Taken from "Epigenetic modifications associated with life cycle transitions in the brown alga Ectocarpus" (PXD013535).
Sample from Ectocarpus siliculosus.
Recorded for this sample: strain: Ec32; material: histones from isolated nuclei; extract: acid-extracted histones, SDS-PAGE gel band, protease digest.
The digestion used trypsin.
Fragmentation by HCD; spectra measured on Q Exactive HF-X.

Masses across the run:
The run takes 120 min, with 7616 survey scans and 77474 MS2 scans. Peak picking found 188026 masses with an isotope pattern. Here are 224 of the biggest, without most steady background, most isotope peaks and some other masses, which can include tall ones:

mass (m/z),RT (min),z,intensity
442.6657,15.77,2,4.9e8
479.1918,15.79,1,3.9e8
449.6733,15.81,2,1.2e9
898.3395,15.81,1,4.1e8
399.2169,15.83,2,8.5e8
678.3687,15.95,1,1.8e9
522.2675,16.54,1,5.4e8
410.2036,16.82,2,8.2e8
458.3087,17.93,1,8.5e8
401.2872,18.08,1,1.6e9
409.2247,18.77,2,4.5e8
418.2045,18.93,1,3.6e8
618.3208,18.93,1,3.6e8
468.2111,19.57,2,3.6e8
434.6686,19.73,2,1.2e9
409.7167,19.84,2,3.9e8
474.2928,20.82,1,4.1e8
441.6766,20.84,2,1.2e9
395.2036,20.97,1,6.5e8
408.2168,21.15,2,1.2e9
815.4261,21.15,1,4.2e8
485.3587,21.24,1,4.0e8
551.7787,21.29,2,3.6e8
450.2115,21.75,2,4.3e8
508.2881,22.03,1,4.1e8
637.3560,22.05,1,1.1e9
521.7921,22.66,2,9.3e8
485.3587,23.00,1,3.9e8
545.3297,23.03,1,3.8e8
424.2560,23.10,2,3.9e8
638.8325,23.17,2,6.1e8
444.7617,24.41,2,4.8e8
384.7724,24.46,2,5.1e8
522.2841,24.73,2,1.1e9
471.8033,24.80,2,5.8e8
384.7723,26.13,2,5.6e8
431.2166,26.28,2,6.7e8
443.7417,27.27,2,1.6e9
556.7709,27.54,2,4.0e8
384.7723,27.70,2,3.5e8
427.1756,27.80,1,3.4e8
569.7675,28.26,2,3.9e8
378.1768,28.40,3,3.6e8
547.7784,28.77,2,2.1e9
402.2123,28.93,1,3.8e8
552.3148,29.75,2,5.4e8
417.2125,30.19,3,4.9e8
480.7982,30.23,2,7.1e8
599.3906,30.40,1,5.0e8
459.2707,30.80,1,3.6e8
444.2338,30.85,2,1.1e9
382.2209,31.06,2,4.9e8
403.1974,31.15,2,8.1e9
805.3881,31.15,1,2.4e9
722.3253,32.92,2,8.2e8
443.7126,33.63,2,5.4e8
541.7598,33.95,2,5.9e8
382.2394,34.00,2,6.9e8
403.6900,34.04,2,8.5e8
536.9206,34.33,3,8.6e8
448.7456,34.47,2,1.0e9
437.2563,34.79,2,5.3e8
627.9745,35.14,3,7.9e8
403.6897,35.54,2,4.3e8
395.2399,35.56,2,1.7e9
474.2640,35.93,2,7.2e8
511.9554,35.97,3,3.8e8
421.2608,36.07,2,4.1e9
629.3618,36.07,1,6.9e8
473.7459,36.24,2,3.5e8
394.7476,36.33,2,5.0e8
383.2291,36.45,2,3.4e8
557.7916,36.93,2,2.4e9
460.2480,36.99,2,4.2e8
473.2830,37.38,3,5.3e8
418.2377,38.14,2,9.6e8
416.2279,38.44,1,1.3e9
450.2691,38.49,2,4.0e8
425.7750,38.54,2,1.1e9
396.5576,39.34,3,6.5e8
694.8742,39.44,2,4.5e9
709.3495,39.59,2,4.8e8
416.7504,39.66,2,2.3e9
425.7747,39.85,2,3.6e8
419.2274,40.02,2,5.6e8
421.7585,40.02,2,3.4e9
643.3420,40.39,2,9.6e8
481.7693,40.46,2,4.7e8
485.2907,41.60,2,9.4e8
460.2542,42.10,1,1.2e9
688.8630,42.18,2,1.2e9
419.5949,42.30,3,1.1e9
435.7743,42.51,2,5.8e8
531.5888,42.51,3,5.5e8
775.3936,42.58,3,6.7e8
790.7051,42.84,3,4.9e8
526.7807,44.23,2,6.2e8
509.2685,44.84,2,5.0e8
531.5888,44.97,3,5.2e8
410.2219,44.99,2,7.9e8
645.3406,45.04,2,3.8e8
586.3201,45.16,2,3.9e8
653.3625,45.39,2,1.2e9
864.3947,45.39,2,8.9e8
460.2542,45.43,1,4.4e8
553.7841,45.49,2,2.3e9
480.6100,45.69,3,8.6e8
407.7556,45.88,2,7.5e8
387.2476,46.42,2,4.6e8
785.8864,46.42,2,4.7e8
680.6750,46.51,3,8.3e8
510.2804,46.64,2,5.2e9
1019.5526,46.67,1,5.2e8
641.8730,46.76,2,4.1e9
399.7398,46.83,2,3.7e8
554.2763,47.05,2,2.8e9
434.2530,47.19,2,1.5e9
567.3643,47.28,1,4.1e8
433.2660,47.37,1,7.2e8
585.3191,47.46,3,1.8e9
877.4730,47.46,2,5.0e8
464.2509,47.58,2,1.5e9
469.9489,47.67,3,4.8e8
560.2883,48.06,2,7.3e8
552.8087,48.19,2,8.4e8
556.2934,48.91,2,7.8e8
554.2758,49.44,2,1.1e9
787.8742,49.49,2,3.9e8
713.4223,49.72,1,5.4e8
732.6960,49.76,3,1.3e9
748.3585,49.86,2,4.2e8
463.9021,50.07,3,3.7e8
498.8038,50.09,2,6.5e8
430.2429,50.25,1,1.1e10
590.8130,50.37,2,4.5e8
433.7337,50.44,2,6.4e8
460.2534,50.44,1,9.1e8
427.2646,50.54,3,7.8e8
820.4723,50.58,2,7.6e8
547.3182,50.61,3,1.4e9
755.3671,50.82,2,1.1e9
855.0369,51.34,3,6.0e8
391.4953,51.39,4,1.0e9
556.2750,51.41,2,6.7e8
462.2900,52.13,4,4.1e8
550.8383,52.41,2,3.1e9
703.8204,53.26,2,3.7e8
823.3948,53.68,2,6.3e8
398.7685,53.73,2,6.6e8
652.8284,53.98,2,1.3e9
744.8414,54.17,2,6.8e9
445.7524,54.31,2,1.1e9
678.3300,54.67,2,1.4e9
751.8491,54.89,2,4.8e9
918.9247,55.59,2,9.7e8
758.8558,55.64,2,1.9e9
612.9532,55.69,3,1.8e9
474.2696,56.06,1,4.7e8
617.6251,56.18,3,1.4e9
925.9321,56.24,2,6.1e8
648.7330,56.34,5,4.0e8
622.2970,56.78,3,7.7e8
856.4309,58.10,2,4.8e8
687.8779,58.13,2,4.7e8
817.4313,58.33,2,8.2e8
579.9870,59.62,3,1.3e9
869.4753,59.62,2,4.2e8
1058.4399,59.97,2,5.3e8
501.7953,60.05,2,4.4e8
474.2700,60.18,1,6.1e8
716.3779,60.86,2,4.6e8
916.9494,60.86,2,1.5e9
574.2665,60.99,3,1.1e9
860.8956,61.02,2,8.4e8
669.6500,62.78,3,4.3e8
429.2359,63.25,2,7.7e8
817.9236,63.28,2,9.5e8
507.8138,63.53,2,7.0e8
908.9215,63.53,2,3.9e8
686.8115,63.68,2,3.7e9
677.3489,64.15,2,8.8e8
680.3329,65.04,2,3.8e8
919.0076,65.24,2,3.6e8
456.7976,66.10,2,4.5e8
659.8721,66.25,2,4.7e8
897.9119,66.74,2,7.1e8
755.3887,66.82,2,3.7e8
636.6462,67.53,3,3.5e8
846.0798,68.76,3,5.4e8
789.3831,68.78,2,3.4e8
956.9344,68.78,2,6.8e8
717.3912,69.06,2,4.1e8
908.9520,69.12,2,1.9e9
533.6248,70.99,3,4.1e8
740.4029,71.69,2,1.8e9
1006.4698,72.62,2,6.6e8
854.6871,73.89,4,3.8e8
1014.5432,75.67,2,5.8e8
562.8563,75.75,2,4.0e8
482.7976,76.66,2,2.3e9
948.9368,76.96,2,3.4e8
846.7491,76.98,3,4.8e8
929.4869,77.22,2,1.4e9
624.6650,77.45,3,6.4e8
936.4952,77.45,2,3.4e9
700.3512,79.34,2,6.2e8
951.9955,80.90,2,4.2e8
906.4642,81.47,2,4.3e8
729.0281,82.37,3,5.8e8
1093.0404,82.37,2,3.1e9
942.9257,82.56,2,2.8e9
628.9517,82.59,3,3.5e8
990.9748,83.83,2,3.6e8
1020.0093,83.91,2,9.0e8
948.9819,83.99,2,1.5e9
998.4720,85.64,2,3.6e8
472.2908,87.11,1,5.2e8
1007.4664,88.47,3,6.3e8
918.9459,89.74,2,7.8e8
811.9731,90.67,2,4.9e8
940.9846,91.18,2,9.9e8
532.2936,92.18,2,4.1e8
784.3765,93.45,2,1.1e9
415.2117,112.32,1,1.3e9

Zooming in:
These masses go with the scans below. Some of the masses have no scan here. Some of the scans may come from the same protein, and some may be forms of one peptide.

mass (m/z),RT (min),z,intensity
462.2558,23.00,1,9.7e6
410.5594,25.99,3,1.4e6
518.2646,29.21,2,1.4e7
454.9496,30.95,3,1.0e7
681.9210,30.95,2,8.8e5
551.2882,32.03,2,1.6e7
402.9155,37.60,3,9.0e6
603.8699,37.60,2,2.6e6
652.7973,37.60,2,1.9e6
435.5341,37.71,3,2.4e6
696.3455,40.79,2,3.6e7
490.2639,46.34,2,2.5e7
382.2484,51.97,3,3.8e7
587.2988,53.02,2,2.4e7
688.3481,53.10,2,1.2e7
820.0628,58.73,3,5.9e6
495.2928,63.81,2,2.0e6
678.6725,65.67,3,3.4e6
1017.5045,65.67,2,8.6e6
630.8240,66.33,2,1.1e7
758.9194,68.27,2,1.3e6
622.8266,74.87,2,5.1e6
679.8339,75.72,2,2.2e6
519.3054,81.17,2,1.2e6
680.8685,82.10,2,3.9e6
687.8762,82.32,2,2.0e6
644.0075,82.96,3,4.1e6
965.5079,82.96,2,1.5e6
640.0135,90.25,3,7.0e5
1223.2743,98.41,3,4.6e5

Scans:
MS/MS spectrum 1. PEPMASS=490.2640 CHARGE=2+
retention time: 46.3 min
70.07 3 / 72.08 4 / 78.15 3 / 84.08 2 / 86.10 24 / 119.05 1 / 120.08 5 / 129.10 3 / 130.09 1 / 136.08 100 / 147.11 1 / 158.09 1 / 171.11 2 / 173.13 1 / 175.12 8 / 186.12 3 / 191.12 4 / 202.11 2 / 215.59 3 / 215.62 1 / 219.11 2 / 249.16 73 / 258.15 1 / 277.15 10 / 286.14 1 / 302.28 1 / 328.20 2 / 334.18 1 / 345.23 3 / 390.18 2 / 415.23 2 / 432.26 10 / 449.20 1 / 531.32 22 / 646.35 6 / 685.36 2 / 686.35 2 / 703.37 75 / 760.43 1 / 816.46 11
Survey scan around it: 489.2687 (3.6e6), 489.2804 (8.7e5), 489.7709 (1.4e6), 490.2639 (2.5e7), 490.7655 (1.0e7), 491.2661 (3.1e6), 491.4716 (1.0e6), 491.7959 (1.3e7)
Annotation:
mz,ion
175.12,y1 +R
345.23,y3 +GI
432.26,y4 +S
531.32,y5 +V
646.35,y6 +D
703.37,y7 +G
816.46,y8 +L
277.15,b2 +YL
334.18,b3 +G
449.20,b4 +D
158.09,y1-NH3
328.20,y3-NH3
415.23,y4-NH3
685.36,y7-H2O
686.35,y7-NH3
249.16,a2
171.11,internal-LG
258.15,internal-SGI
286.14,internal-LGD
72.08,immonium V
86.10,immonium L/I
136.08,immonium Y
Peptide matches:
1. YLGDVSGIR, probability 99%
Protein: Phosphoglycerate mutase (Esi_0006_0075, D8LQF3)

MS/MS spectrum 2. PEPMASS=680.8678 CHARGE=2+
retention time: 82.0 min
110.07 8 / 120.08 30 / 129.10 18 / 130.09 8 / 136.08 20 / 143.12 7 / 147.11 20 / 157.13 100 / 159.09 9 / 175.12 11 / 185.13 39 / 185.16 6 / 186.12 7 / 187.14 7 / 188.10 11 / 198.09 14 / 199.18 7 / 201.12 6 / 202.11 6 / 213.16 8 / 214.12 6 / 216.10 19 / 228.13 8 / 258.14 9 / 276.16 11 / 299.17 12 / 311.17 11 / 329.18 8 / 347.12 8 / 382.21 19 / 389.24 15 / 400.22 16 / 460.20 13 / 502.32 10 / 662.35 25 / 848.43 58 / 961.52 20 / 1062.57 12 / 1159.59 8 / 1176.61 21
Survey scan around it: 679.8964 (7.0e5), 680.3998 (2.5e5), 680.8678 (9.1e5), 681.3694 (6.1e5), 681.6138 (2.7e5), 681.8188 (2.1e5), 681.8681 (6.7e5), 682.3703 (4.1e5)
Annotation:
mz,ion
147.11,y1 +K
276.16,y2 +E
389.24,y3 +L
502.32,y4 +I
662.35,y5 +C[Carbamidomethyl]
848.43,y6 +W
961.52,y7 +L
1062.57,y8 +T
1176.61,y9 +N
185.13,b2 +AI
299.17,b3 +N
400.22,b4 +T
129.10,y1-H2O
130.09,y1-NH3
258.14,y2-H2O
1159.59,y9-NH3
382.21,b4-H2O
157.13,a2
188.10,internal-NT-CO
198.09,internal-NT-H2O
216.10,internal-NT
228.13,internal-IN
311.17,internal-INT-H2O
329.18,internal-INT
347.12,internal-WC[Carbamidomethyl]
460.20,internal-LWC[Carbamidomethyl]
159.09,immonium W
Peptide matches:
1. AINTLWC[Carbamidomethyl]ILEK, probability 99%
Protein: Phosphoglycerate mutase (Esi_0006_0075, D8LQF3)

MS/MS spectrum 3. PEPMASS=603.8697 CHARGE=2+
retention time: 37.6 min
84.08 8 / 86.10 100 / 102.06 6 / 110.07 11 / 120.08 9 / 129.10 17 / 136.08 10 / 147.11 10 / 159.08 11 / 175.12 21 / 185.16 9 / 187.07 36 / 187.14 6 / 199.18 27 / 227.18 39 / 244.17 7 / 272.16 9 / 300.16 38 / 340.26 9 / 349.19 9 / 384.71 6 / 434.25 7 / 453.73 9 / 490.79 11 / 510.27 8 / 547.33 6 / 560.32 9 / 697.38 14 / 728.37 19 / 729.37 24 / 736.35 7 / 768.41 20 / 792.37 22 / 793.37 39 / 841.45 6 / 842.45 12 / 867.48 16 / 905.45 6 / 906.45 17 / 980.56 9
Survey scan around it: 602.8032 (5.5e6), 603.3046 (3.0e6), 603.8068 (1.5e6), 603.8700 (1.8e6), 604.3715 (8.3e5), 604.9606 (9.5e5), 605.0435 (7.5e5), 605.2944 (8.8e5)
Annotation:
mz,ion
175.12,y1 +R
560.32,y5
697.38,y6 +H
349.19,y6^2
768.41,y7 +A
384.71,y7^2
867.48,y8 +V
434.25,y8^2
980.56,y9 +I
490.79,y9^2
547.33,y10^2 +L
227.18,b2 +IL
340.26,b3 +I
199.18,a2
86.10,immonium L/I
110.07,immonium H
Peptide matches:
1. ILIVAHGNTIR, probability 99%
Protein: Phosphoglycerate mutase (Esi_0006_0075, D8LQF3)

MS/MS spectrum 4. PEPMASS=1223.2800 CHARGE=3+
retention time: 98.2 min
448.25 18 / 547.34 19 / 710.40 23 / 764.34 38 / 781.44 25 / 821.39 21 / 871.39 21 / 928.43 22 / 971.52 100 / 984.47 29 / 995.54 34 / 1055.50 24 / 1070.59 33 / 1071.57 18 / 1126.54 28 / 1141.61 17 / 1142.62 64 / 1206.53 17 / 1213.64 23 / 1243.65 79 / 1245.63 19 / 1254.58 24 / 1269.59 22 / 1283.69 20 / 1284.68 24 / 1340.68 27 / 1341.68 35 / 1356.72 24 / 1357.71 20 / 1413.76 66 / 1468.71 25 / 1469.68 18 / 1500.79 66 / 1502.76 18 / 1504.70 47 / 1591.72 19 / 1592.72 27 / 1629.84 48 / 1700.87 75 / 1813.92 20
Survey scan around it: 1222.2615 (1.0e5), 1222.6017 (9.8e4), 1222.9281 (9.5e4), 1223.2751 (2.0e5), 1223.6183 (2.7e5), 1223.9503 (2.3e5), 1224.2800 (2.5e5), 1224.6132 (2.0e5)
Annotation:
mz,ion
547.34,y5
710.40,y6 +Y
781.44,y7 +A
995.54,y9 +DV
1142.62,y10 +F
1243.65,y11 +T
1356.72,y12 +L
1413.76,y13 +G
1500.79,y14 +S
1629.84,y15 +E
1700.87,y16 +A
1269.59,b12
1468.71,b14 +AQ
871.39,b17^2 +SGE
984.47,b19^2 +LI
Peptide matches:
1. DVPLSDKGQEEAAQSGELIAESGLTFDVAYTSVLK, probability 90%
Protein: Phosphoglycerate mutase (Esi_0006_0075, D8LQF3)

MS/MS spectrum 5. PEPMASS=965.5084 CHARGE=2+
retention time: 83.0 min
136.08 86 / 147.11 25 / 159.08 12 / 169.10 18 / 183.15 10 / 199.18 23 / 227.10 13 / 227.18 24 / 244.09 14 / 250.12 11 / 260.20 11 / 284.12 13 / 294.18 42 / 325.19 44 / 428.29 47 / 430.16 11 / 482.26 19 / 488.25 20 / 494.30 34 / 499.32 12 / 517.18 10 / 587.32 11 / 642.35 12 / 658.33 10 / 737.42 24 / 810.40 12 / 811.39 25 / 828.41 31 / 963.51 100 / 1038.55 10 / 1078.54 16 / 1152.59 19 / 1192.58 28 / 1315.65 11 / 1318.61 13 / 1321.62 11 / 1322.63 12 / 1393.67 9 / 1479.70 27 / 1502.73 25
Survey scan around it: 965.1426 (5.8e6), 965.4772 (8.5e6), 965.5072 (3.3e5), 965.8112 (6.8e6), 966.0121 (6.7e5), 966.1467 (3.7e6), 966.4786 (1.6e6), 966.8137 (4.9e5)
Annotation:
mz,ion
147.11,y1 +K
260.20,y2 +I
428.29,y4 +PA
499.32,y5 +A
1318.61,b10
1502.73,b12 +IA
Peptide matches:
1. DRFLVEWENEIAPAIK, probability 90%
Protein: Phosphoglycerate mutase (Esi_0006_0075, D8LQF3)
Probable co-eluting peptide: ILTANEGEPLNYVSAENDPEGSVSIFK/3 at m/z 965.14, with b2 227.18, y2 294.18, y4 494.30, b6 642.35, y7 737.42, b8 828.41, y9 963.51, b10 1038.55, y10 1078.54, b11 1152.59, y11 1192.58, b12 1315.65, y12 1321.62, y14 1479.70

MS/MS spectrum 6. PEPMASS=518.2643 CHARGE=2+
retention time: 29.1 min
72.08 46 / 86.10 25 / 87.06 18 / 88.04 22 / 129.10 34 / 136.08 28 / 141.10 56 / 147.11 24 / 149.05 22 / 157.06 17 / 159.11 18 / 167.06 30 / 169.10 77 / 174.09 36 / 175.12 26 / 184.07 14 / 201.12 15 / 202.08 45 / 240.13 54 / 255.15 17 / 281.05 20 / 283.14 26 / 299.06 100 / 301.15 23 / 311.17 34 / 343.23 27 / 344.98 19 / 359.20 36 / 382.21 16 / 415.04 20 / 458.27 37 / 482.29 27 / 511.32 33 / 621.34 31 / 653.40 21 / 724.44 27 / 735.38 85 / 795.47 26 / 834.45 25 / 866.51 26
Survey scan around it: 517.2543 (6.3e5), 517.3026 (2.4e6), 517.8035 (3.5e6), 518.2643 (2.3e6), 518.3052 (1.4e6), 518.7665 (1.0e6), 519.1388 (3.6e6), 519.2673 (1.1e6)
Annotation:
mz,ion
175.12,y1 +R
359.20,y3 +SP
458.27,y4 +V
621.34,y5 +Y
311.17,y5^2
735.38,y6 +N
834.45,y7 +V
202.08,b2 +NS
301.15,b3 +V
255.15,y2-NH3
184.07,b2-H2O
283.14,b3-H2O
87.06,a1
174.09,a2
72.08,immonium V
136.08,immonium Y
Peptide matches:
1. NSVNYVSPR, probability 99%
Protein: Photosystem II CP43 reaction center protein (psbC, D1J6Z5)

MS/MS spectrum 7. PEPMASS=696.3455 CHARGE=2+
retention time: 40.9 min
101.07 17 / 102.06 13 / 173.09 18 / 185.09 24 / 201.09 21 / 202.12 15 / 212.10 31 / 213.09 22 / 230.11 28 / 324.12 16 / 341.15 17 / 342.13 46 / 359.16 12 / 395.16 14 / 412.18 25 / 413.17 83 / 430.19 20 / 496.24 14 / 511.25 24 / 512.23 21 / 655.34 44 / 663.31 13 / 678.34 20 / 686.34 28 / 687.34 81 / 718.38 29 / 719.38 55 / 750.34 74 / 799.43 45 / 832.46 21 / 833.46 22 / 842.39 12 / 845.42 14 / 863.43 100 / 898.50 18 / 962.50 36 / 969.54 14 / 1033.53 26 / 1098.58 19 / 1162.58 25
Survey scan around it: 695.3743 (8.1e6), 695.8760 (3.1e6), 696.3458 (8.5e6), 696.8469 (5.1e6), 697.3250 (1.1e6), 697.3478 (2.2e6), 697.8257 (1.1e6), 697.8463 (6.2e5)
Annotation:
mz,ion
663.31,y5
750.34,y6 +S
863.43,y7 +L
962.50,y8 +V
1033.53,y9 +A
1162.58,y10 +E
230.11,b2 +QT
359.16,b3 +E
430.19,b4 +A
686.34,y6-CH4SO
799.43,y7-CH4SO
845.42,y7-H2O
898.50,y8-CH4SO
969.54,y9-CH4SO
1098.58,y10-CH4SO
212.10,b2-H2O
213.09,b2-NH3
341.15,b3-H2O
342.13,b3-NH3
412.18,b4-H2O
413.17,b4-NH3
511.25,b5-H2O
512.23,b5-NH3
101.07,a1
202.12,a2
687.34,precursor-H2O^2
173.09,internal-EA-CO
201.09,internal-EA
102.06,immonium E
Peptide matches:
1. QTEAVLSM[Oxidation]RP[Oxidation]ID, probability 70%
Protein: Photosystem II CP43 reaction center protein (psbC, D1J6Z5), if the peptide is right

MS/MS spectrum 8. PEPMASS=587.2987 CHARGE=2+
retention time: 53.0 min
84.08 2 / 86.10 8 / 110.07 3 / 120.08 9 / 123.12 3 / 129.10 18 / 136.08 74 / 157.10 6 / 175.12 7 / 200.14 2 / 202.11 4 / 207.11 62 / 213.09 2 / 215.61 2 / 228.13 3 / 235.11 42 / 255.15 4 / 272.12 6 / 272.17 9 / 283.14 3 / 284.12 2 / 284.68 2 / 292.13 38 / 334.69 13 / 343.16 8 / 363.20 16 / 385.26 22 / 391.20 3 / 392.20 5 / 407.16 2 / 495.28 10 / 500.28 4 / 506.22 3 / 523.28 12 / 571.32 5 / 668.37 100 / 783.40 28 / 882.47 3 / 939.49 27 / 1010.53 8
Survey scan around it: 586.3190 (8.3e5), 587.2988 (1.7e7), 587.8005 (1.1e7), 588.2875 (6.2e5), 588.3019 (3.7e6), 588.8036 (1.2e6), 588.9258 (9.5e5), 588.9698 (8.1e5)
Annotation:
mz,ion
175.12,y1 +R
272.17,y2 +P
385.26,y3 +L
500.28,y4 +D
571.32,y5 +A
668.37,y6 +P
334.69,y6^2
783.40,y7 +D
392.20,y7^2
882.47,y8 +V
939.49,y9 +G
1010.53,y10 +A
235.11,b2 +YA
292.13,b3 +G
391.20,b4 +V
506.22,b5 +D
255.15,y2-NH3
207.11,a2
363.20,a4
129.10,internal-GV-CO
157.10,internal-GV
213.09,internal-DP
228.13,internal-AGV
272.12,internal-GVD
343.16,internal-AGVD
86.10,immonium L/I
136.08,immonium Y
Peptide matches:
1. YAGVDPADLPR, probability 99%
Protein: Phosphoglycerate mutase (Esi_0006_0075, D8LQF3)

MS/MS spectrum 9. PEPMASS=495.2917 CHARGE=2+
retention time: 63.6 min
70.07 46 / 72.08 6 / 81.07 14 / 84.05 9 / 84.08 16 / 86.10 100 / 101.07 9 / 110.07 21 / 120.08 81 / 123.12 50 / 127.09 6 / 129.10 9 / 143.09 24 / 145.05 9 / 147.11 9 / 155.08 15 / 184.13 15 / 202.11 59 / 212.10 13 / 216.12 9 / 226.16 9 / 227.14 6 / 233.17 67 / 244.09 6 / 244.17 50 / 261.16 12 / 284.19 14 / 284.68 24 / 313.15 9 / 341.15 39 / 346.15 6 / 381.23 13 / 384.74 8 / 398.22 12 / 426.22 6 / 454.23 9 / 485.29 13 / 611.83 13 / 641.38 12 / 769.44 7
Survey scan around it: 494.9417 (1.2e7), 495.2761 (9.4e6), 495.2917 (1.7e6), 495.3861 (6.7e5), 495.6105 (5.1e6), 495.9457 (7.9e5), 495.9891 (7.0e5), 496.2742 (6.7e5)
Annotation: none
Peptide matches: unidentified

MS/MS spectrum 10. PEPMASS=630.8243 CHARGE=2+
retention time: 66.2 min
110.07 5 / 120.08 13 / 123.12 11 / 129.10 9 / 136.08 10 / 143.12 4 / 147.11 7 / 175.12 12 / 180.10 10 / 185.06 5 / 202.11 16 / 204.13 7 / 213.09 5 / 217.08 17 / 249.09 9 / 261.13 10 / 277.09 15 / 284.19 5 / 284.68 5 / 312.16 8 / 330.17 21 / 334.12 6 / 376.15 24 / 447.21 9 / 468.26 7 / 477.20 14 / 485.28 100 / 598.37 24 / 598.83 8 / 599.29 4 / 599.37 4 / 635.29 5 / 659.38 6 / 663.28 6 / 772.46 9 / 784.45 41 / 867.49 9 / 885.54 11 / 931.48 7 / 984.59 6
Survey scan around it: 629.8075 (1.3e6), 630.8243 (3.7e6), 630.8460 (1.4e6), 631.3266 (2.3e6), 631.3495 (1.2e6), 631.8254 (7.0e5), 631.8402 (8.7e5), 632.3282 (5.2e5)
Annotation:
mz,ion
175.12,y1 +R
485.28,y4 +PVN
598.37,y5 +I
784.45,y6 +W
931.48,y7 +M[Oxidation]
217.08,b2 +TD
330.17,b3 +L
477.20,b4 +M[Oxidation]
663.28,b5 +W
468.26,y4-NH3
867.49,y7-CH4SO
312.16,b3-H2O
599.29,b5-CH4SO
635.29,a5
598.83,precursor-CH4SO^2
261.13,internal-LM[Oxidation]
334.12,internal-M[Oxidation]W
376.15,internal-DLM[Oxidation]
447.21,internal-LM[Oxidation]W
Peptide matches:
1. TDLM[Oxidation]WIPVNR, probability 99%
Protein: Phosphoglycerate mutase (Esi_0006_0075, D8LQF3)

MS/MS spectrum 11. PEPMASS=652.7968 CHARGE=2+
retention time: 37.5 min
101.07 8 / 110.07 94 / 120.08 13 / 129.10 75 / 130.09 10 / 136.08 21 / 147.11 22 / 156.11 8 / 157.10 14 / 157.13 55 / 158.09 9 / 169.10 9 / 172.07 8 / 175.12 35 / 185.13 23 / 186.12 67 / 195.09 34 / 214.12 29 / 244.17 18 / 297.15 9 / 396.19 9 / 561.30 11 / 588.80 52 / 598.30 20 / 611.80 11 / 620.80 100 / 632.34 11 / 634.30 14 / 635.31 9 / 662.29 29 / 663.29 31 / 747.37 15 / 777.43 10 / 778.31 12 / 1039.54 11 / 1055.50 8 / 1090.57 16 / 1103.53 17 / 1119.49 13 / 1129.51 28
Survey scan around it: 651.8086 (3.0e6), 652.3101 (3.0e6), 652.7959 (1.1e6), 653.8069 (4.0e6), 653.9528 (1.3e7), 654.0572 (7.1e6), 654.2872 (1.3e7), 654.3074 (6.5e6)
Annotation:
mz,ion
175.12,y1 +R
195.09,b2 +HG
158.09,y1-NH3
1103.53,y9-CH4SO
620.80,precursor-CH4SO^2
101.07,immonium Q
110.07,immonium H
Peptide matches:
1. HGM[Oxidation]DQVM[Oxidation]IWR, probability 60%
Protein: Phosphoglycerate mutase (Esi_0006_0075, D8LQF3), if the peptide is right

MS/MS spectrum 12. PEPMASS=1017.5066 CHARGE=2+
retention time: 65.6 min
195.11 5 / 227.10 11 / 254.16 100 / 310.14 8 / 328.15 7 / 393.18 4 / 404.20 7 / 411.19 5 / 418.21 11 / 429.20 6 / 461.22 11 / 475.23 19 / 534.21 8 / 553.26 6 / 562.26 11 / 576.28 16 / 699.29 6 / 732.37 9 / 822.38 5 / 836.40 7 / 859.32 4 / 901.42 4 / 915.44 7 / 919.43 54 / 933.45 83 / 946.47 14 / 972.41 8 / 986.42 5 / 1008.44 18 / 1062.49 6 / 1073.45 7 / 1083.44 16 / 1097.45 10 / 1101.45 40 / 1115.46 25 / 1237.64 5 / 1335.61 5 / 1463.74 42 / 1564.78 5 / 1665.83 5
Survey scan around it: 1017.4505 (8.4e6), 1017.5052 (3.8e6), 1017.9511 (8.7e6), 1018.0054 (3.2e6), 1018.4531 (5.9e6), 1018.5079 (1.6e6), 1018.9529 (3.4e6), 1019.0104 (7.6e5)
Annotation:
mz,ion
1237.64,y11
1463.74,y13 +PE
732.37,y13^2
1564.78,y14 +T
1665.83,y15 +T
946.47,y17^2 +PE
553.26,b6-H2O
Peptide matches:
1. AAPETTPEGDDTYTLVVVR, probability 90%
Protein: Phosphoglycerate mutase (Esi_0006_0075, D8LQF3)

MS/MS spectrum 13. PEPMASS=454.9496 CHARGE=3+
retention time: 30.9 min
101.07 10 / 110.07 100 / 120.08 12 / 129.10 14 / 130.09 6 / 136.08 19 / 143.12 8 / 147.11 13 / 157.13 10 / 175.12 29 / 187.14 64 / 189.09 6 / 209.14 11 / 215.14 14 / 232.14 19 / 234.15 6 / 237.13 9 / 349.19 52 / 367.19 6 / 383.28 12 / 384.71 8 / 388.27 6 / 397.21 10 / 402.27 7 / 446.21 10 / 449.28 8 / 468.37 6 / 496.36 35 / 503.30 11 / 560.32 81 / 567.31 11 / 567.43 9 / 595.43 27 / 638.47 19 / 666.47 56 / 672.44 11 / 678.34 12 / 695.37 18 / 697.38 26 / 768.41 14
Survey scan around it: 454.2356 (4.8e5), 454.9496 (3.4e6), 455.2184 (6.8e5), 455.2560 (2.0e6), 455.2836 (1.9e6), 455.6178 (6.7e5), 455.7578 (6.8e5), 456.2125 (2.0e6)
Relative to scan 3, the neutral mass is about 156.10 Da heavier. Recurring here: that scan's y1, y5, y6, y6^2, y7 and y7^2. Moved by the same mass: that scan's b2 to 383.28 (b3 here), b3 to 496.36 (b4 here).
Annotation:
mz,ion
175.12,y1 +R
503.30,y4 +NTI
560.32,y5 +G
697.38,y6 +H
349.19,y6^2
768.41,y7 +A
384.71,y7^2
383.28,b3 +RIL
496.36,b4 +I
595.43,b5 +V
666.47,b6 +A
402.27,b7^2 +H
468.37,a4
567.43,a5
638.47,a6
187.14,internal-TI-CO
215.14,internal-TI
110.07,immonium H
Peptide matches:
1. RILIVAHGNTIR, probability 99%
Protein: Phosphoglycerate mutase (Esi_0006_0075, D8LQF3)

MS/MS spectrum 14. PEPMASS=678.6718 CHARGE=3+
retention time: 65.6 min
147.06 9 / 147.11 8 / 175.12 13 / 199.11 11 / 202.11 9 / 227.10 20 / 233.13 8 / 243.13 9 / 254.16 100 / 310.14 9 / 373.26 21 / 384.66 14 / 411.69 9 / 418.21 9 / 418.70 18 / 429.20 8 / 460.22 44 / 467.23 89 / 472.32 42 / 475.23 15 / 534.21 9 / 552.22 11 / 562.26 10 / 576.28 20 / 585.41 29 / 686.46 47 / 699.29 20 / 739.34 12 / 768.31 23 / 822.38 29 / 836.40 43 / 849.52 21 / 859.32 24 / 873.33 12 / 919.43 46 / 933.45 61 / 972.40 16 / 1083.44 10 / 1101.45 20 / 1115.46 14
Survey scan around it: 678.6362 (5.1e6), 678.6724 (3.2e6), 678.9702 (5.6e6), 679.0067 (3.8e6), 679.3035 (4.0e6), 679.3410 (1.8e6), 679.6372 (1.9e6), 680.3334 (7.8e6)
Annotation:
mz,ion
175.12,y1 +R
373.26,y3 +VV
472.32,y4 +V
585.41,y5 +L
686.46,y6 +T
849.52,y7 +Y
Peptide matches:
1. AAPETTPEGDDTYTLVVVR, probability 90%
Protein: Phosphoglycerate mutase (Esi_0006_0075, D8LQF3)

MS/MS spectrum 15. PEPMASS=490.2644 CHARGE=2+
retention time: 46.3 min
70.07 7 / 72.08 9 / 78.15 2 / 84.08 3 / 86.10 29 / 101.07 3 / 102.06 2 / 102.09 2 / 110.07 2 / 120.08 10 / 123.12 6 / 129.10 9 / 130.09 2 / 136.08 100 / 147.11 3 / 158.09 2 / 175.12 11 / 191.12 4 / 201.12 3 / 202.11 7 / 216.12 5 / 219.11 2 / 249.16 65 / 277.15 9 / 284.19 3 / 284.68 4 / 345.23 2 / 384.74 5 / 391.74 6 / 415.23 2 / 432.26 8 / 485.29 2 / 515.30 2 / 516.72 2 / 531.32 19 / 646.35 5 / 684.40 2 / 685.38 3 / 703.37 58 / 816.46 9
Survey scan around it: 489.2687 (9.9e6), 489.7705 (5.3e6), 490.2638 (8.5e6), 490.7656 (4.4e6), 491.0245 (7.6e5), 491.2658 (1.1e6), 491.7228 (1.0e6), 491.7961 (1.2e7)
Same precursor as scan 1 and at about the same time. Shared peaks include scan 1's b2, y1, y3, y4, y5, y6, y7 and y8.
Annotation:
mz,ion
175.12,y1 +R
345.23,y3 +GI
432.26,y4 +S
531.32,y5 +V
646.35,y6 +D
703.37,y7 +G
816.46,y8 +L
277.15,b2 +YL
158.09,y1-NH3
415.23,y4-NH3
249.16,a2
72.08,immonium V
86.10,immonium L/I
136.08,immonium Y
Peptide matches:
1. YLGDVSGIR, probability 99%
Protein: Phosphoglycerate mutase (Esi_0006_0075, D8LQF3)

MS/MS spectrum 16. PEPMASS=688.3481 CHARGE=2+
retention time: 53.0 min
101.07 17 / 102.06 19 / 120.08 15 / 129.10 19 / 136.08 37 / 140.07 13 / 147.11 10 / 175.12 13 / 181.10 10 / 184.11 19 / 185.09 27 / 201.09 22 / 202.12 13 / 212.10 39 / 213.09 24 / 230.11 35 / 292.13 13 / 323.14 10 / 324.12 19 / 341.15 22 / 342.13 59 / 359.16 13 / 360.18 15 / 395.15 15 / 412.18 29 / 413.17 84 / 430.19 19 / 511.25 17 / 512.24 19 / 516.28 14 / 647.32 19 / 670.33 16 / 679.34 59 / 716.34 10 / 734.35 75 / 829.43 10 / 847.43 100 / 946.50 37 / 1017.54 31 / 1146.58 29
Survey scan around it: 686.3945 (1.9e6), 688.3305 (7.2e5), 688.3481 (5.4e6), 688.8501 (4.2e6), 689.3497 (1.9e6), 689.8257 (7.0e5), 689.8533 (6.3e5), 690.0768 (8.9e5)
Annotation:
mz,ion
647.32,y5
734.35,y6 +S
847.43,y7 +L
946.50,y8 +V
1017.54,y9 +A
1146.58,y10 +E
230.11,b2 +QT
359.16,b3 +E
430.19,b4 +A
716.34,y6-H2O
829.43,y7-H2O
212.10,b2-H2O
213.09,b2-NH3
341.15,b3-H2O
342.13,b3-NH3
412.18,b4-H2O
413.17,b4-NH3
511.25,b5-H2O
512.24,b5-NH3
101.07,a1
202.12,a2
679.34,precursor-H2O^2
201.09,internal-EA
102.06,immonium E
Peptide matches:
1. QTEAVLSM[Oxidation]RPID, probability 98%
Protein: Photosystem II CP43 reaction center protein (psbC, D1J6Z5)

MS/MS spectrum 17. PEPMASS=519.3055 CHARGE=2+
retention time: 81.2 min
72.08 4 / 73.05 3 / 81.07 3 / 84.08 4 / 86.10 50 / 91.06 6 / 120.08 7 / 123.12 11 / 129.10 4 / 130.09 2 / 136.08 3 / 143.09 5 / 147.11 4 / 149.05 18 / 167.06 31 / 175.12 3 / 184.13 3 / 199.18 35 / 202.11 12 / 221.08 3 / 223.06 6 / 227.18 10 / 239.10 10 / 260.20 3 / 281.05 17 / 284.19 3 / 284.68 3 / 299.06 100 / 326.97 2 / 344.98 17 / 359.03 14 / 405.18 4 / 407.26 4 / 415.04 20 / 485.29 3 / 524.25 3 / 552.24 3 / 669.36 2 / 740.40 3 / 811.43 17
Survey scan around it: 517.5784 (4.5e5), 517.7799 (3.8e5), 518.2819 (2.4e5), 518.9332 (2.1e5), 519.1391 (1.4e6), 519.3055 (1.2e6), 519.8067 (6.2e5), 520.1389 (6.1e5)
Annotation:
mz,ion
147.11,y1 +K
260.20,y2 +L
407.26,y3 +F
669.36,y5 +FD
740.40,y6 +A
811.43,y7 +A
227.18,b2 +II
129.10,y1-H2O
130.09,y1-NH3
199.18,a2
405.18,internal-AAFD
84.08,immonium K-NH3
86.10,immonium L/I
120.08,immonium F
Peptide matches:
1. IIAAFDFLK, probability 99%
Protein: Uncharacterized protein (Esi_0207_0041, D7FQR8)

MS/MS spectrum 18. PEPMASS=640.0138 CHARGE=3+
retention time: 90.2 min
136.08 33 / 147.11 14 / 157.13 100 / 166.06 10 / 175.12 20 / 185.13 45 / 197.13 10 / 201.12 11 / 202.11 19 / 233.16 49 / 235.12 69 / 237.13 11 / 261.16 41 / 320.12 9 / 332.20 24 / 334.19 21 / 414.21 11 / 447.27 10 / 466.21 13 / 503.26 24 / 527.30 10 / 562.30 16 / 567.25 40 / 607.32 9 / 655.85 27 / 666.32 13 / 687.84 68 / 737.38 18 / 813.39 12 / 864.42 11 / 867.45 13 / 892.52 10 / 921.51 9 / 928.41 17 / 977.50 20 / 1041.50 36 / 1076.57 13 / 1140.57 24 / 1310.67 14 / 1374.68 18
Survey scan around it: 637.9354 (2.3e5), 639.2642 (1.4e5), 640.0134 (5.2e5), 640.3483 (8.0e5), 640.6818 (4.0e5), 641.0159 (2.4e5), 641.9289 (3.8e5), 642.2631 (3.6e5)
Annotation:
mz,ion
175.12,y1 +R
466.21,y4 +SM[Oxidation]G
567.25,y5 +T
666.32,y6 +V
813.39,y7 +F
928.41,y8 +D
1041.50,y9 +L
1140.57,y10 +V
1374.68,y12 +PH
687.84,y12^2
737.38,y13^2 +V
867.45,y15^2 +FI
185.13,b2 +AL
332.20,b3 +F
503.26,y5-CH4SO
864.42,y8-CH4SO
977.50,y9-CH4SO
1076.57,y10-CH4SO
655.85,y12-CH4SO^2
157.13,a2
197.13,internal-VP
201.12,internal-VT
233.16,internal-LF-CO
235.12,internal-PH
237.13,internal-HV
261.16,internal-LF
334.19,internal-VPH
447.27,internal-IVPH
562.30,internal-PHVLD
Peptide matches:
1. ALFIVPHVLDFVTSM[Oxidation]GR, probability 99%
Protein: Peptidase M1 leukotriene A4 hydrolase/aminopeptidase C-terminal domain-containing protein (Esi_0143_0027, D7FKC4)

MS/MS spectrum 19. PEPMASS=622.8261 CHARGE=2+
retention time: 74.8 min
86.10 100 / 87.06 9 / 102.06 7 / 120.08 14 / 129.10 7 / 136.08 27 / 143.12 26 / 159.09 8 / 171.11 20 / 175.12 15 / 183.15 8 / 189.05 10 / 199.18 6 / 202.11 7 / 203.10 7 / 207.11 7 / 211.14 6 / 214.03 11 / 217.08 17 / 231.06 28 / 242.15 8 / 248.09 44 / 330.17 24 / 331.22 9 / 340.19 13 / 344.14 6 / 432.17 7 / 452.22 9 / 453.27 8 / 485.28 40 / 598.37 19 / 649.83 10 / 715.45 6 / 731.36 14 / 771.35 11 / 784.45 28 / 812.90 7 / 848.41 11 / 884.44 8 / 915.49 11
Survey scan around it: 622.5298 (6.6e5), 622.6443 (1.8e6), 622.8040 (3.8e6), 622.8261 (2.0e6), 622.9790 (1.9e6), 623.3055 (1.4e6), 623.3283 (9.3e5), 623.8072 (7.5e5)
Against scan 10, the neutral mass is about 16.00 Da lighter. Recurring here: scan 10's b2, b3, y1, y4, y5 and y6. Shifted by that mass: that scan's y7 to 915.49.
Annotation:
mz,ion
175.12,y1 +R
485.28,y4 +PVN
598.37,y5 +I
784.45,y6 +W
915.49,y7 +M
217.08,b2 +TD
330.17,b3 +L
183.15,internal-IP-CO
211.14,internal-IP
86.10,immonium L/I
87.06,immonium N
159.09,immonium W
Peptide matches:
1. TDLMWIPVNR, probability 99%
Protein: Phosphoglycerate mutase (Esi_0006_0075, D8LQF3)

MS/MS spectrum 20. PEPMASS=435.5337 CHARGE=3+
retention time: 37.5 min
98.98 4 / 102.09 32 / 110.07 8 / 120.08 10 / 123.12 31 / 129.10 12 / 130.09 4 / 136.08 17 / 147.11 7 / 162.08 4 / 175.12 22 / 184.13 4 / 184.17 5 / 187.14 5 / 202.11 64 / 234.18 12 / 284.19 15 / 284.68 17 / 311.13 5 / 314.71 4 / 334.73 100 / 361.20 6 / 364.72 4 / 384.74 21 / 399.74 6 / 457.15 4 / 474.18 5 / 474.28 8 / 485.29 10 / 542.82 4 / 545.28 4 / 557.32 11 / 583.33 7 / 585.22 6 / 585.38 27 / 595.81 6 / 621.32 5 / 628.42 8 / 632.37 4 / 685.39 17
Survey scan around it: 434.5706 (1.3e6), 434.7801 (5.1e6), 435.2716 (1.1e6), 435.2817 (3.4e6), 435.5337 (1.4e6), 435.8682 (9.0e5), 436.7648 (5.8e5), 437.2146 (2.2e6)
Annotation:
mz,ion
175.12,y1 +R
361.20,y2 +W
474.28,y3 +I
621.32,y4 +M[Oxidation]
457.15,b4
585.22,b5 +Q
557.32,y4-CH4SO
110.07,immonium H
Peptide matches:
1. HGM[Oxidation]DQVM[Oxidation]IWR, probability 90%
Protein: Phosphoglycerate mutase (Esi_0006_0075, D8LQF3)

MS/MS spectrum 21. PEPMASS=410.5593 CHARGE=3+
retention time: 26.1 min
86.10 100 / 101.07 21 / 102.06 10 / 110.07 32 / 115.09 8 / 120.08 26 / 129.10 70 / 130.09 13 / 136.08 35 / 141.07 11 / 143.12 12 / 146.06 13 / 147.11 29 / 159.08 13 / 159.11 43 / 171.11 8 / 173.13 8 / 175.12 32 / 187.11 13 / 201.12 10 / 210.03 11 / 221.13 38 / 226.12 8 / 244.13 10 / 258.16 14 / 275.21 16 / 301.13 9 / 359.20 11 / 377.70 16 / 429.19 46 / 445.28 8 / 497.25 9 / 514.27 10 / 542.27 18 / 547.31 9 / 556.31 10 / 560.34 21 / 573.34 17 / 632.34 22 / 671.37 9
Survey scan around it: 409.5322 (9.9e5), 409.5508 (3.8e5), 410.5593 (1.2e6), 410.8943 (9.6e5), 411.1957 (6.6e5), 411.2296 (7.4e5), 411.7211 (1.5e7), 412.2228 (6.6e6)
Annotation:
mz,ion
147.11,y1 +K
275.21,y2 +K
560.34,y5 +GLD
301.13,b2 +HY
429.19,b4 +GA
542.27,b5 +L
129.10,y1-H2O
130.09,y1-NH3
187.11,y3-NH3^2
671.37,y6-NH3
143.12,internal-GL-CO
171.11,internal-GL
244.13,internal-DK
86.10,immonium L/I
101.07,immonium Q
110.07,immonium H
136.08,immonium Y
Peptide matches:
1. HYGALQGLDKK, probability 99%
Protein: Phosphoglycerate mutase (Esi_0006_0075, D8LQF3)

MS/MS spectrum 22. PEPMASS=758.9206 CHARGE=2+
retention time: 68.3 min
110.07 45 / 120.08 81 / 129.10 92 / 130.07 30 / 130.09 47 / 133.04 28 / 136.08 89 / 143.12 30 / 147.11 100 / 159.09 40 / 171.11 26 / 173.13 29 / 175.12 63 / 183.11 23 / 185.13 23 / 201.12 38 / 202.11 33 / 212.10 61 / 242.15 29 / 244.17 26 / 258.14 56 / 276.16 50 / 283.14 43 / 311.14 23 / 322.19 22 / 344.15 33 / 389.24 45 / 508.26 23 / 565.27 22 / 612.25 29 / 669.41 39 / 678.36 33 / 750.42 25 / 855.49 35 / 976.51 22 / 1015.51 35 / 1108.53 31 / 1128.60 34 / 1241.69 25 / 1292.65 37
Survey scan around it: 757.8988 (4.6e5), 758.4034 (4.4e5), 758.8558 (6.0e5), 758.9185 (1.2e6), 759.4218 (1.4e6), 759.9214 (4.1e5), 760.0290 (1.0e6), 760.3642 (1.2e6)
Compared with scan 2, this peptide measures about 156.11 Da heavier. Shared peaks include scan 2's y1, y2 and y3.
Annotation:
mz,ion
147.11,y1 +K
276.16,y2 +E
389.24,y3 +L
669.41,b6
855.49,b7 +W
1015.51,b8 +C[Carbamidomethyl]
508.26,b8^2
1128.60,b9 +I
1241.69,b10 +L
129.10,y1-H2O
130.09,y1-NH3
258.14,y2-H2O
133.04,immonium C(cam)
159.09,immonium W
Peptide matches:
1. RAINTLWC[Carbamidomethyl]ILEK, probability 99%
Protein: Phosphoglycerate mutase (Esi_0006_0075, D8LQF3)

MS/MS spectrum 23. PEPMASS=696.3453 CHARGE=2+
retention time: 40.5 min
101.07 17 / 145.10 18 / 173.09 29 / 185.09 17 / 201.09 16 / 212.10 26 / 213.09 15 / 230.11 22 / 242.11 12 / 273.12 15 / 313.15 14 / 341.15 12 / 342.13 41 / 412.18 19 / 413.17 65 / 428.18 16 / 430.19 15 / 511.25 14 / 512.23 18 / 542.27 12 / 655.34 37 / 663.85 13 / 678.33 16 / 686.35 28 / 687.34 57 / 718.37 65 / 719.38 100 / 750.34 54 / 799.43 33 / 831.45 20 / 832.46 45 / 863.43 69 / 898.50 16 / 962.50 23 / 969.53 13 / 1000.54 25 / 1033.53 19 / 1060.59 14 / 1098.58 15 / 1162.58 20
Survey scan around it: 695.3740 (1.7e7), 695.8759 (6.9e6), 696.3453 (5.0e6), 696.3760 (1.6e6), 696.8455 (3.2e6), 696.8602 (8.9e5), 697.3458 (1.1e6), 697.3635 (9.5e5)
Annotation:
mz,ion
750.34,y6
863.43,y7 +L
962.50,y8 +V
1033.53,y9 +A
1162.58,y10 +E
230.11,b2 +QT
430.19,b4 +EA
686.35,y6-CH4SO
799.43,y7-CH4SO
898.50,y8-CH4SO
969.53,y9-CH4SO
1098.58,y10-CH4SO
212.10,b2-H2O
213.09,b2-NH3
341.15,b3-H2O
342.13,b3-NH3
412.18,b4-H2O
413.17,b4-NH3
511.25,b5-H2O
512.23,b5-NH3
101.07,a1
687.34,precursor-H2O^2
173.09,internal-EA-CO
201.09,internal-EA
Peptide matches:
1. QTEAVLSM[Oxidation]RP[Oxidation]ID, probability 35%
Protein: Photosystem II CP43 reaction center protein (psbC, D1J6Z5), if the peptide is right

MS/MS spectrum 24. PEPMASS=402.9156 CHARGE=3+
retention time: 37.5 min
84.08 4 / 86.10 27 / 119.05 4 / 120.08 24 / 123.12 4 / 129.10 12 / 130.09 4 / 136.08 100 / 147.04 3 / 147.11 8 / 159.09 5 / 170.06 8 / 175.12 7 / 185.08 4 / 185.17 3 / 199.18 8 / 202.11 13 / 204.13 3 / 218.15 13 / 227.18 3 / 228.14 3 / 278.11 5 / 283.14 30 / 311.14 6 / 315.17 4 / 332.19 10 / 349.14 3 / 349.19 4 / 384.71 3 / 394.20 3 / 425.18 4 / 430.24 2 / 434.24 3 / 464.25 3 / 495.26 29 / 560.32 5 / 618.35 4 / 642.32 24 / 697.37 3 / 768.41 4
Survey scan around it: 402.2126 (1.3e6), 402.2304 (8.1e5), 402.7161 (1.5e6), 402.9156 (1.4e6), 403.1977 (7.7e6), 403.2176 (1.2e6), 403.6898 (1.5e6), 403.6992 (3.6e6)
The same neutral mass as scan 3, at another charge and at about the same time. The peaks in common include scan 3's b2, y1, y5, y6, y6^2, y7, y7^2 and y8^2.
Annotation:
mz,ion
175.12,y1 +R
560.32,y5
697.37,y6 +H
349.19,y6^2
768.41,y7 +A
384.71,y7^2
434.24,y8^2 +V
227.18,b2 +IL
199.18,a2
86.10,immonium L/I
Peptide matches:
1. ILIVAHGNTIR, probability 99%
Protein: Phosphoglycerate mutase (Esi_0006_0075, D8LQF3)

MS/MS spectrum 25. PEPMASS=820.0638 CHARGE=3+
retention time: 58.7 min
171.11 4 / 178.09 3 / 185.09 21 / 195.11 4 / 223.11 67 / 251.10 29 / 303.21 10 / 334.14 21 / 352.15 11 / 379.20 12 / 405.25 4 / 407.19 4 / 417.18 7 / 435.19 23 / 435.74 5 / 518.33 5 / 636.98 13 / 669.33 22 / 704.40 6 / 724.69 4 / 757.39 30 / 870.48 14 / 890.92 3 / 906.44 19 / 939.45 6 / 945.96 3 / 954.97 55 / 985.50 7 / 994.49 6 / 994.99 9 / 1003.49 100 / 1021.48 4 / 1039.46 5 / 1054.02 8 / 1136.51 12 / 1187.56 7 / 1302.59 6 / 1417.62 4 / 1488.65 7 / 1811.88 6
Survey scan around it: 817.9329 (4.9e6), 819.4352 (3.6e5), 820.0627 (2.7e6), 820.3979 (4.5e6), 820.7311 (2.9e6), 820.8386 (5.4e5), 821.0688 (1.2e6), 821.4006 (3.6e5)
Annotation:
mz,ion
303.21,y2 +RK
757.39,y6
379.20,y6^2
870.48,y7 +L
435.74,y7^2
985.50,y8 +D
1187.56,y10 +SD
1302.59,y11 +D
1417.62,y12 +D
1488.65,y13 +A
1811.88,y16 +PLL
906.44,y16^2
954.97,y17^2 +P
1003.49,y18^2 +P
1054.02,y19^2 +T
251.10,b2 +SY
352.15,b3 +T
945.96,y17-H2O^2
994.49,y18-H2O^2
994.99,y18-NH3^2
334.14,b3-H2O
435.19,b4-H2O
223.11,a2
195.11,internal-PP
405.25,internal-PPPL
518.33,internal-PPPLL
Peptide matches:
1. SYTTPPPLLADDSDDLPQNDRK, probability 99%
Protein: Phosphoglycerate mutase (Esi_0006_0075, D8LQF3)

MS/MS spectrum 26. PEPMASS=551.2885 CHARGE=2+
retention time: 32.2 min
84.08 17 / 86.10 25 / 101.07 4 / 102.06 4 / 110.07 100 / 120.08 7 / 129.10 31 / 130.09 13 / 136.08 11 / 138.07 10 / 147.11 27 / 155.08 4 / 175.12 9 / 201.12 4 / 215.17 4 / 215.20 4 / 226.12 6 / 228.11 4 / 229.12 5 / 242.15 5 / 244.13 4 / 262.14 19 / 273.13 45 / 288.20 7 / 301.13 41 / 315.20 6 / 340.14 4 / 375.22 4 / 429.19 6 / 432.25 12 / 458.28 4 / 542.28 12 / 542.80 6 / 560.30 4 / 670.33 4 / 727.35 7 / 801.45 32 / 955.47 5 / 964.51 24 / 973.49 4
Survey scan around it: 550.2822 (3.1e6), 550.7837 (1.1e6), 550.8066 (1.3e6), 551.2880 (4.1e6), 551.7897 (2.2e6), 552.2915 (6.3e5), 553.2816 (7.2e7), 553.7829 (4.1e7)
Compared with scan 21, the neutral mass is about 128.09 Da lighter. Recurring here: that scan's b2, b4 and y1. Shifted by that mass: that scan's y5 to 432.25 (y4 here).
Annotation:
mz,ion
147.11,y1 +K
262.14,y2 +D
375.22,y3 +L
432.25,y4 +G
560.30,y5 +Q
801.45,y8 +GAL
964.51,y9 +Y
301.13,b2 +HY
429.19,b4 +GA
670.33,b6 +LQ
727.35,b7 +G
955.47,b9 +LD
129.10,y1-H2O
130.09,y1-NH3
244.13,y2-H2O
340.14,b3-H2O
273.13,a2
201.12,internal-LD-CO
229.12,internal-LD
242.15,internal-LQ
84.08,immonium K-NH3
86.10,immonium L/I
101.07,immonium Q
110.07,immonium H
136.08,immonium Y
Peptide matches:
1. HYGALQGLDK, probability 99%
Protein: Phosphoglycerate mutase (Esi_0006_0075, D8LQF3)

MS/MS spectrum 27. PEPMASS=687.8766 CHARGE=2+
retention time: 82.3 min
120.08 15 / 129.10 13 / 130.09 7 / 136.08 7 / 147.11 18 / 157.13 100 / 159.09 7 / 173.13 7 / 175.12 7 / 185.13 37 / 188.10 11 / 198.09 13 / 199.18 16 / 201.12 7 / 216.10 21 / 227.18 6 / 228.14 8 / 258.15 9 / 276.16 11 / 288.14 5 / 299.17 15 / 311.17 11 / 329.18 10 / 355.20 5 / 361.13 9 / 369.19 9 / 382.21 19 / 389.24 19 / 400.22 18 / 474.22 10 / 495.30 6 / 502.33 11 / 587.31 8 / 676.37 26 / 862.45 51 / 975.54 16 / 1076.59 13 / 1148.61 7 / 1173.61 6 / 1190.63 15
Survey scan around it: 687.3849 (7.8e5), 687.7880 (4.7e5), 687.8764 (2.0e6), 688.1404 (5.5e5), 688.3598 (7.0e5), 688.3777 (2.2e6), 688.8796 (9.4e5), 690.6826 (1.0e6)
Relative to scan 2, this peptide measures about 14.02 Da heavier. Recurring here: that scan's b2, b3, b4, y1, y2, y3 and y4. Shifted by that mass: that scan's y5 to 676.37, y6 to 862.45, y7 to 975.54, y8 to 1076.59, y9 to 1190.63.
Annotation:
mz,ion
147.11,y1 +K
276.16,y2 +E
389.24,y3 +L
502.33,y4 +I
676.37,y5 +C[Propionamide]
862.45,y6 +W
975.54,y7 +L
1076.59,y8 +T
1190.63,y9 +N
185.13,b2 +AI
299.17,b3 +N
400.22,b4 +T
129.10,y1-H2O
130.09,y1-NH3
258.15,y2-H2O
1173.61,y9-NH3
587.31,y9-NH3^2
382.21,b4-H2O
495.30,b5-H2O
157.13,a2
188.10,internal-NT-CO
198.09,internal-NT-H2O
199.18,internal-IL-CO
216.10,internal-NT
227.18,internal-IL
228.14,internal-IN
288.14,internal-C[Propionamide]I
311.17,internal-INT-H2O
329.18,internal-INT
361.13,internal-WC[Propionamide]
474.22,internal-LWC[Propionamide]
159.09,immonium W
Peptide matches:
1. AINTLWC[Propionamide]ILEK, probability 90%
Protein: Phosphoglycerate mutase (Esi_0006_0075, D8LQF3)

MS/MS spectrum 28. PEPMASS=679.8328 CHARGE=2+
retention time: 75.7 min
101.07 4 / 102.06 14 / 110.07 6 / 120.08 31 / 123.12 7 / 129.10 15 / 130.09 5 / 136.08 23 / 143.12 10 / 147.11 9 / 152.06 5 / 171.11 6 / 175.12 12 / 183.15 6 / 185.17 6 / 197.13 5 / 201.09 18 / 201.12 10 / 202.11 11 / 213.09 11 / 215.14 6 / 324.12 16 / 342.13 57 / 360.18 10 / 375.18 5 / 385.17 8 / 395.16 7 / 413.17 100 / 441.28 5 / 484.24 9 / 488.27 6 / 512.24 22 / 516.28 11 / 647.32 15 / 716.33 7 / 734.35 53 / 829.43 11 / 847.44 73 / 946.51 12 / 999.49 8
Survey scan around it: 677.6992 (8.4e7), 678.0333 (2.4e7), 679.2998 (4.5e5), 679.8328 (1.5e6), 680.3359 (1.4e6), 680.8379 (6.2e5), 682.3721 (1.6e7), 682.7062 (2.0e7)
Compared with scan 16, the neutral mass is about 17.03 Da lighter. Shared peaks include scan 16's y5, y6, y7 and y8. Shifted by that mass: that scan's b2 to 213.09, b3 to 342.13, b4 to 413.17.
Annotation:
mz,ion
647.32,y5
734.35,y6 +S
847.44,y7 +L
946.51,y8 +V
213.09,b2 +[Gln->pyro-Glu]-QT
342.13,b3 +E
413.17,b4 +A
512.24,b5 +V
829.43,y7-H2O
324.12,b3-H2O
395.16,b4-H2O
385.17,a4
484.24,a5
143.12,internal-AV-CO
171.11,internal-AV
201.09,internal-EA
201.12,internal-LS
101.07,immonium Q
102.06,immonium E
Peptide matches:
1. [Gln->pyro-Glu]-QTEAVLSM[Oxidation]RPID, probability 80%
2. [Gln->pyro-Glu]-QTEAVLSMRP[Oxidation]ID, probability 20%
These differ only in where the modification sits.
Protein: Photosystem II CP43 reaction center protein (psbC, D1J6Z5)

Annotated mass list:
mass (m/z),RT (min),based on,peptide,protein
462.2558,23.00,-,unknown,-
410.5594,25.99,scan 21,HYGALQGLDKK,Phosphoglycerate mutase (D8LQF3)
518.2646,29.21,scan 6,NSVNYVSPR,psbC
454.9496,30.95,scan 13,RILIVAHGNTIR,Phosphoglycerate mutase (D8LQF3)
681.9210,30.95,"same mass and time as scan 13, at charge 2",RILIVAHGNTIR,Phosphoglycerate mutase (D8LQF3)
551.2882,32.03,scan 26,HYGALQGLDK,Phosphoglycerate mutase (D8LQF3)
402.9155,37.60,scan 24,ILIVAHGNTIR,Phosphoglycerate mutase (D8LQF3)
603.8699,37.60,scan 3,ILIVAHGNTIR,Phosphoglycerate mutase (D8LQF3)
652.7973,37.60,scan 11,HGM[Oxidation]DQVM[Oxidation]IWR (uncertain),"Phosphoglycerate mutase (D8LQF3), if the peptide is right"
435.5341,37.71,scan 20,HGM[Oxidation]DQVM[Oxidation]IWR,Phosphoglycerate mutase (D8LQF3)
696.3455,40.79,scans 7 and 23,QTEAVLSM[Oxidation]RP[Oxidation]ID (uncertain),"psbC, if the peptide is right"
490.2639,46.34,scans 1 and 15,YLGDVSGIR,Phosphoglycerate mutase (D8LQF3)
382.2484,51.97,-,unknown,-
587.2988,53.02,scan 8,YAGVDPADLPR,Phosphoglycerate mutase (D8LQF3)
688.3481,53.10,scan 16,QTEAVLSM[Oxidation]RPID,psbC
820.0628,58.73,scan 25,SYTTPPPLLADDSDDLPQNDRK,Phosphoglycerate mutase (D8LQF3)
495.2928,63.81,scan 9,unknown,-
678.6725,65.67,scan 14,AAPETTPEGDDTYTLVVVR,Phosphoglycerate mutase (D8LQF3)
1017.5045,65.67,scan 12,AAPETTPEGDDTYTLVVVR,Phosphoglycerate mutase (D8LQF3)
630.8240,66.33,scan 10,TDLM[Oxidation]WIPVNR,Phosphoglycerate mutase (D8LQF3)
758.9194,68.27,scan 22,RAINTLWC[Carbamidomethyl]ILEK,Phosphoglycerate mutase (D8LQF3)
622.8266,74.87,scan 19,TDLMWIPVNR,Phosphoglycerate mutase (D8LQF3)
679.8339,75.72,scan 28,[Gln->pyro-Glu]-QTEAVLSM[Oxidation]RPID (site uncertain),psbC
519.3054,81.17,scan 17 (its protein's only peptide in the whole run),IIAAFDFLK,Uncharacterized protein (D7FQR8) (rests on one peptide)
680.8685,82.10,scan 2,AINTLWC[Carbamidomethyl]ILEK,Phosphoglycerate mutase (D8LQF3)
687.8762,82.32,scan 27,AINTLWC[Propionamide]ILEK,Phosphoglycerate mutase (D8LQF3)
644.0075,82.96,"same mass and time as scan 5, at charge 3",DRFLVEWENEIAPAIK,Phosphoglycerate mutase (D8LQF3)
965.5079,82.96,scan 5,DRFLVEWENEIAPAIK,Phosphoglycerate mutase (D8LQF3)
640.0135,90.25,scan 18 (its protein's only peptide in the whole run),ALFIVPHVLDFVTSM[Oxidation]GR,Peptidase M1 leukotriene A4 hydrolase/aminopeptidase C-terminal domain-containing protein (D7FKC4) (rests on one peptide)
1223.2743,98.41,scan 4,DVPLSDKGQEEAAQSGELIAESGLTFDVAYTSVLK,Phosphoglycerate mutase (D8LQF3)

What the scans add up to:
- Scans 1, 2, 3, 4, 5, 8, 10, 12, 13, 14, 15, 19, 20, 21, 22, 24, 25, 26 and 27: 14 peptides of Phosphoglycerate mutase (Esi_0006_0075, D8LQF3). These scans cover residues 62-80, 97-153, 161-171, 177-186, 188-220, 229-244, 248-259 and 308-316 of its 327 residues. Scan 11 may belong here too.
- Scans 6, 16 and 28: 2 peptides of Photosystem II CP43 reaction center protein (psbC, D1J6Z5). These scans cover residues 416-424 and 463-474 of its 474 residues. Scans 7 and 23 may belong here too.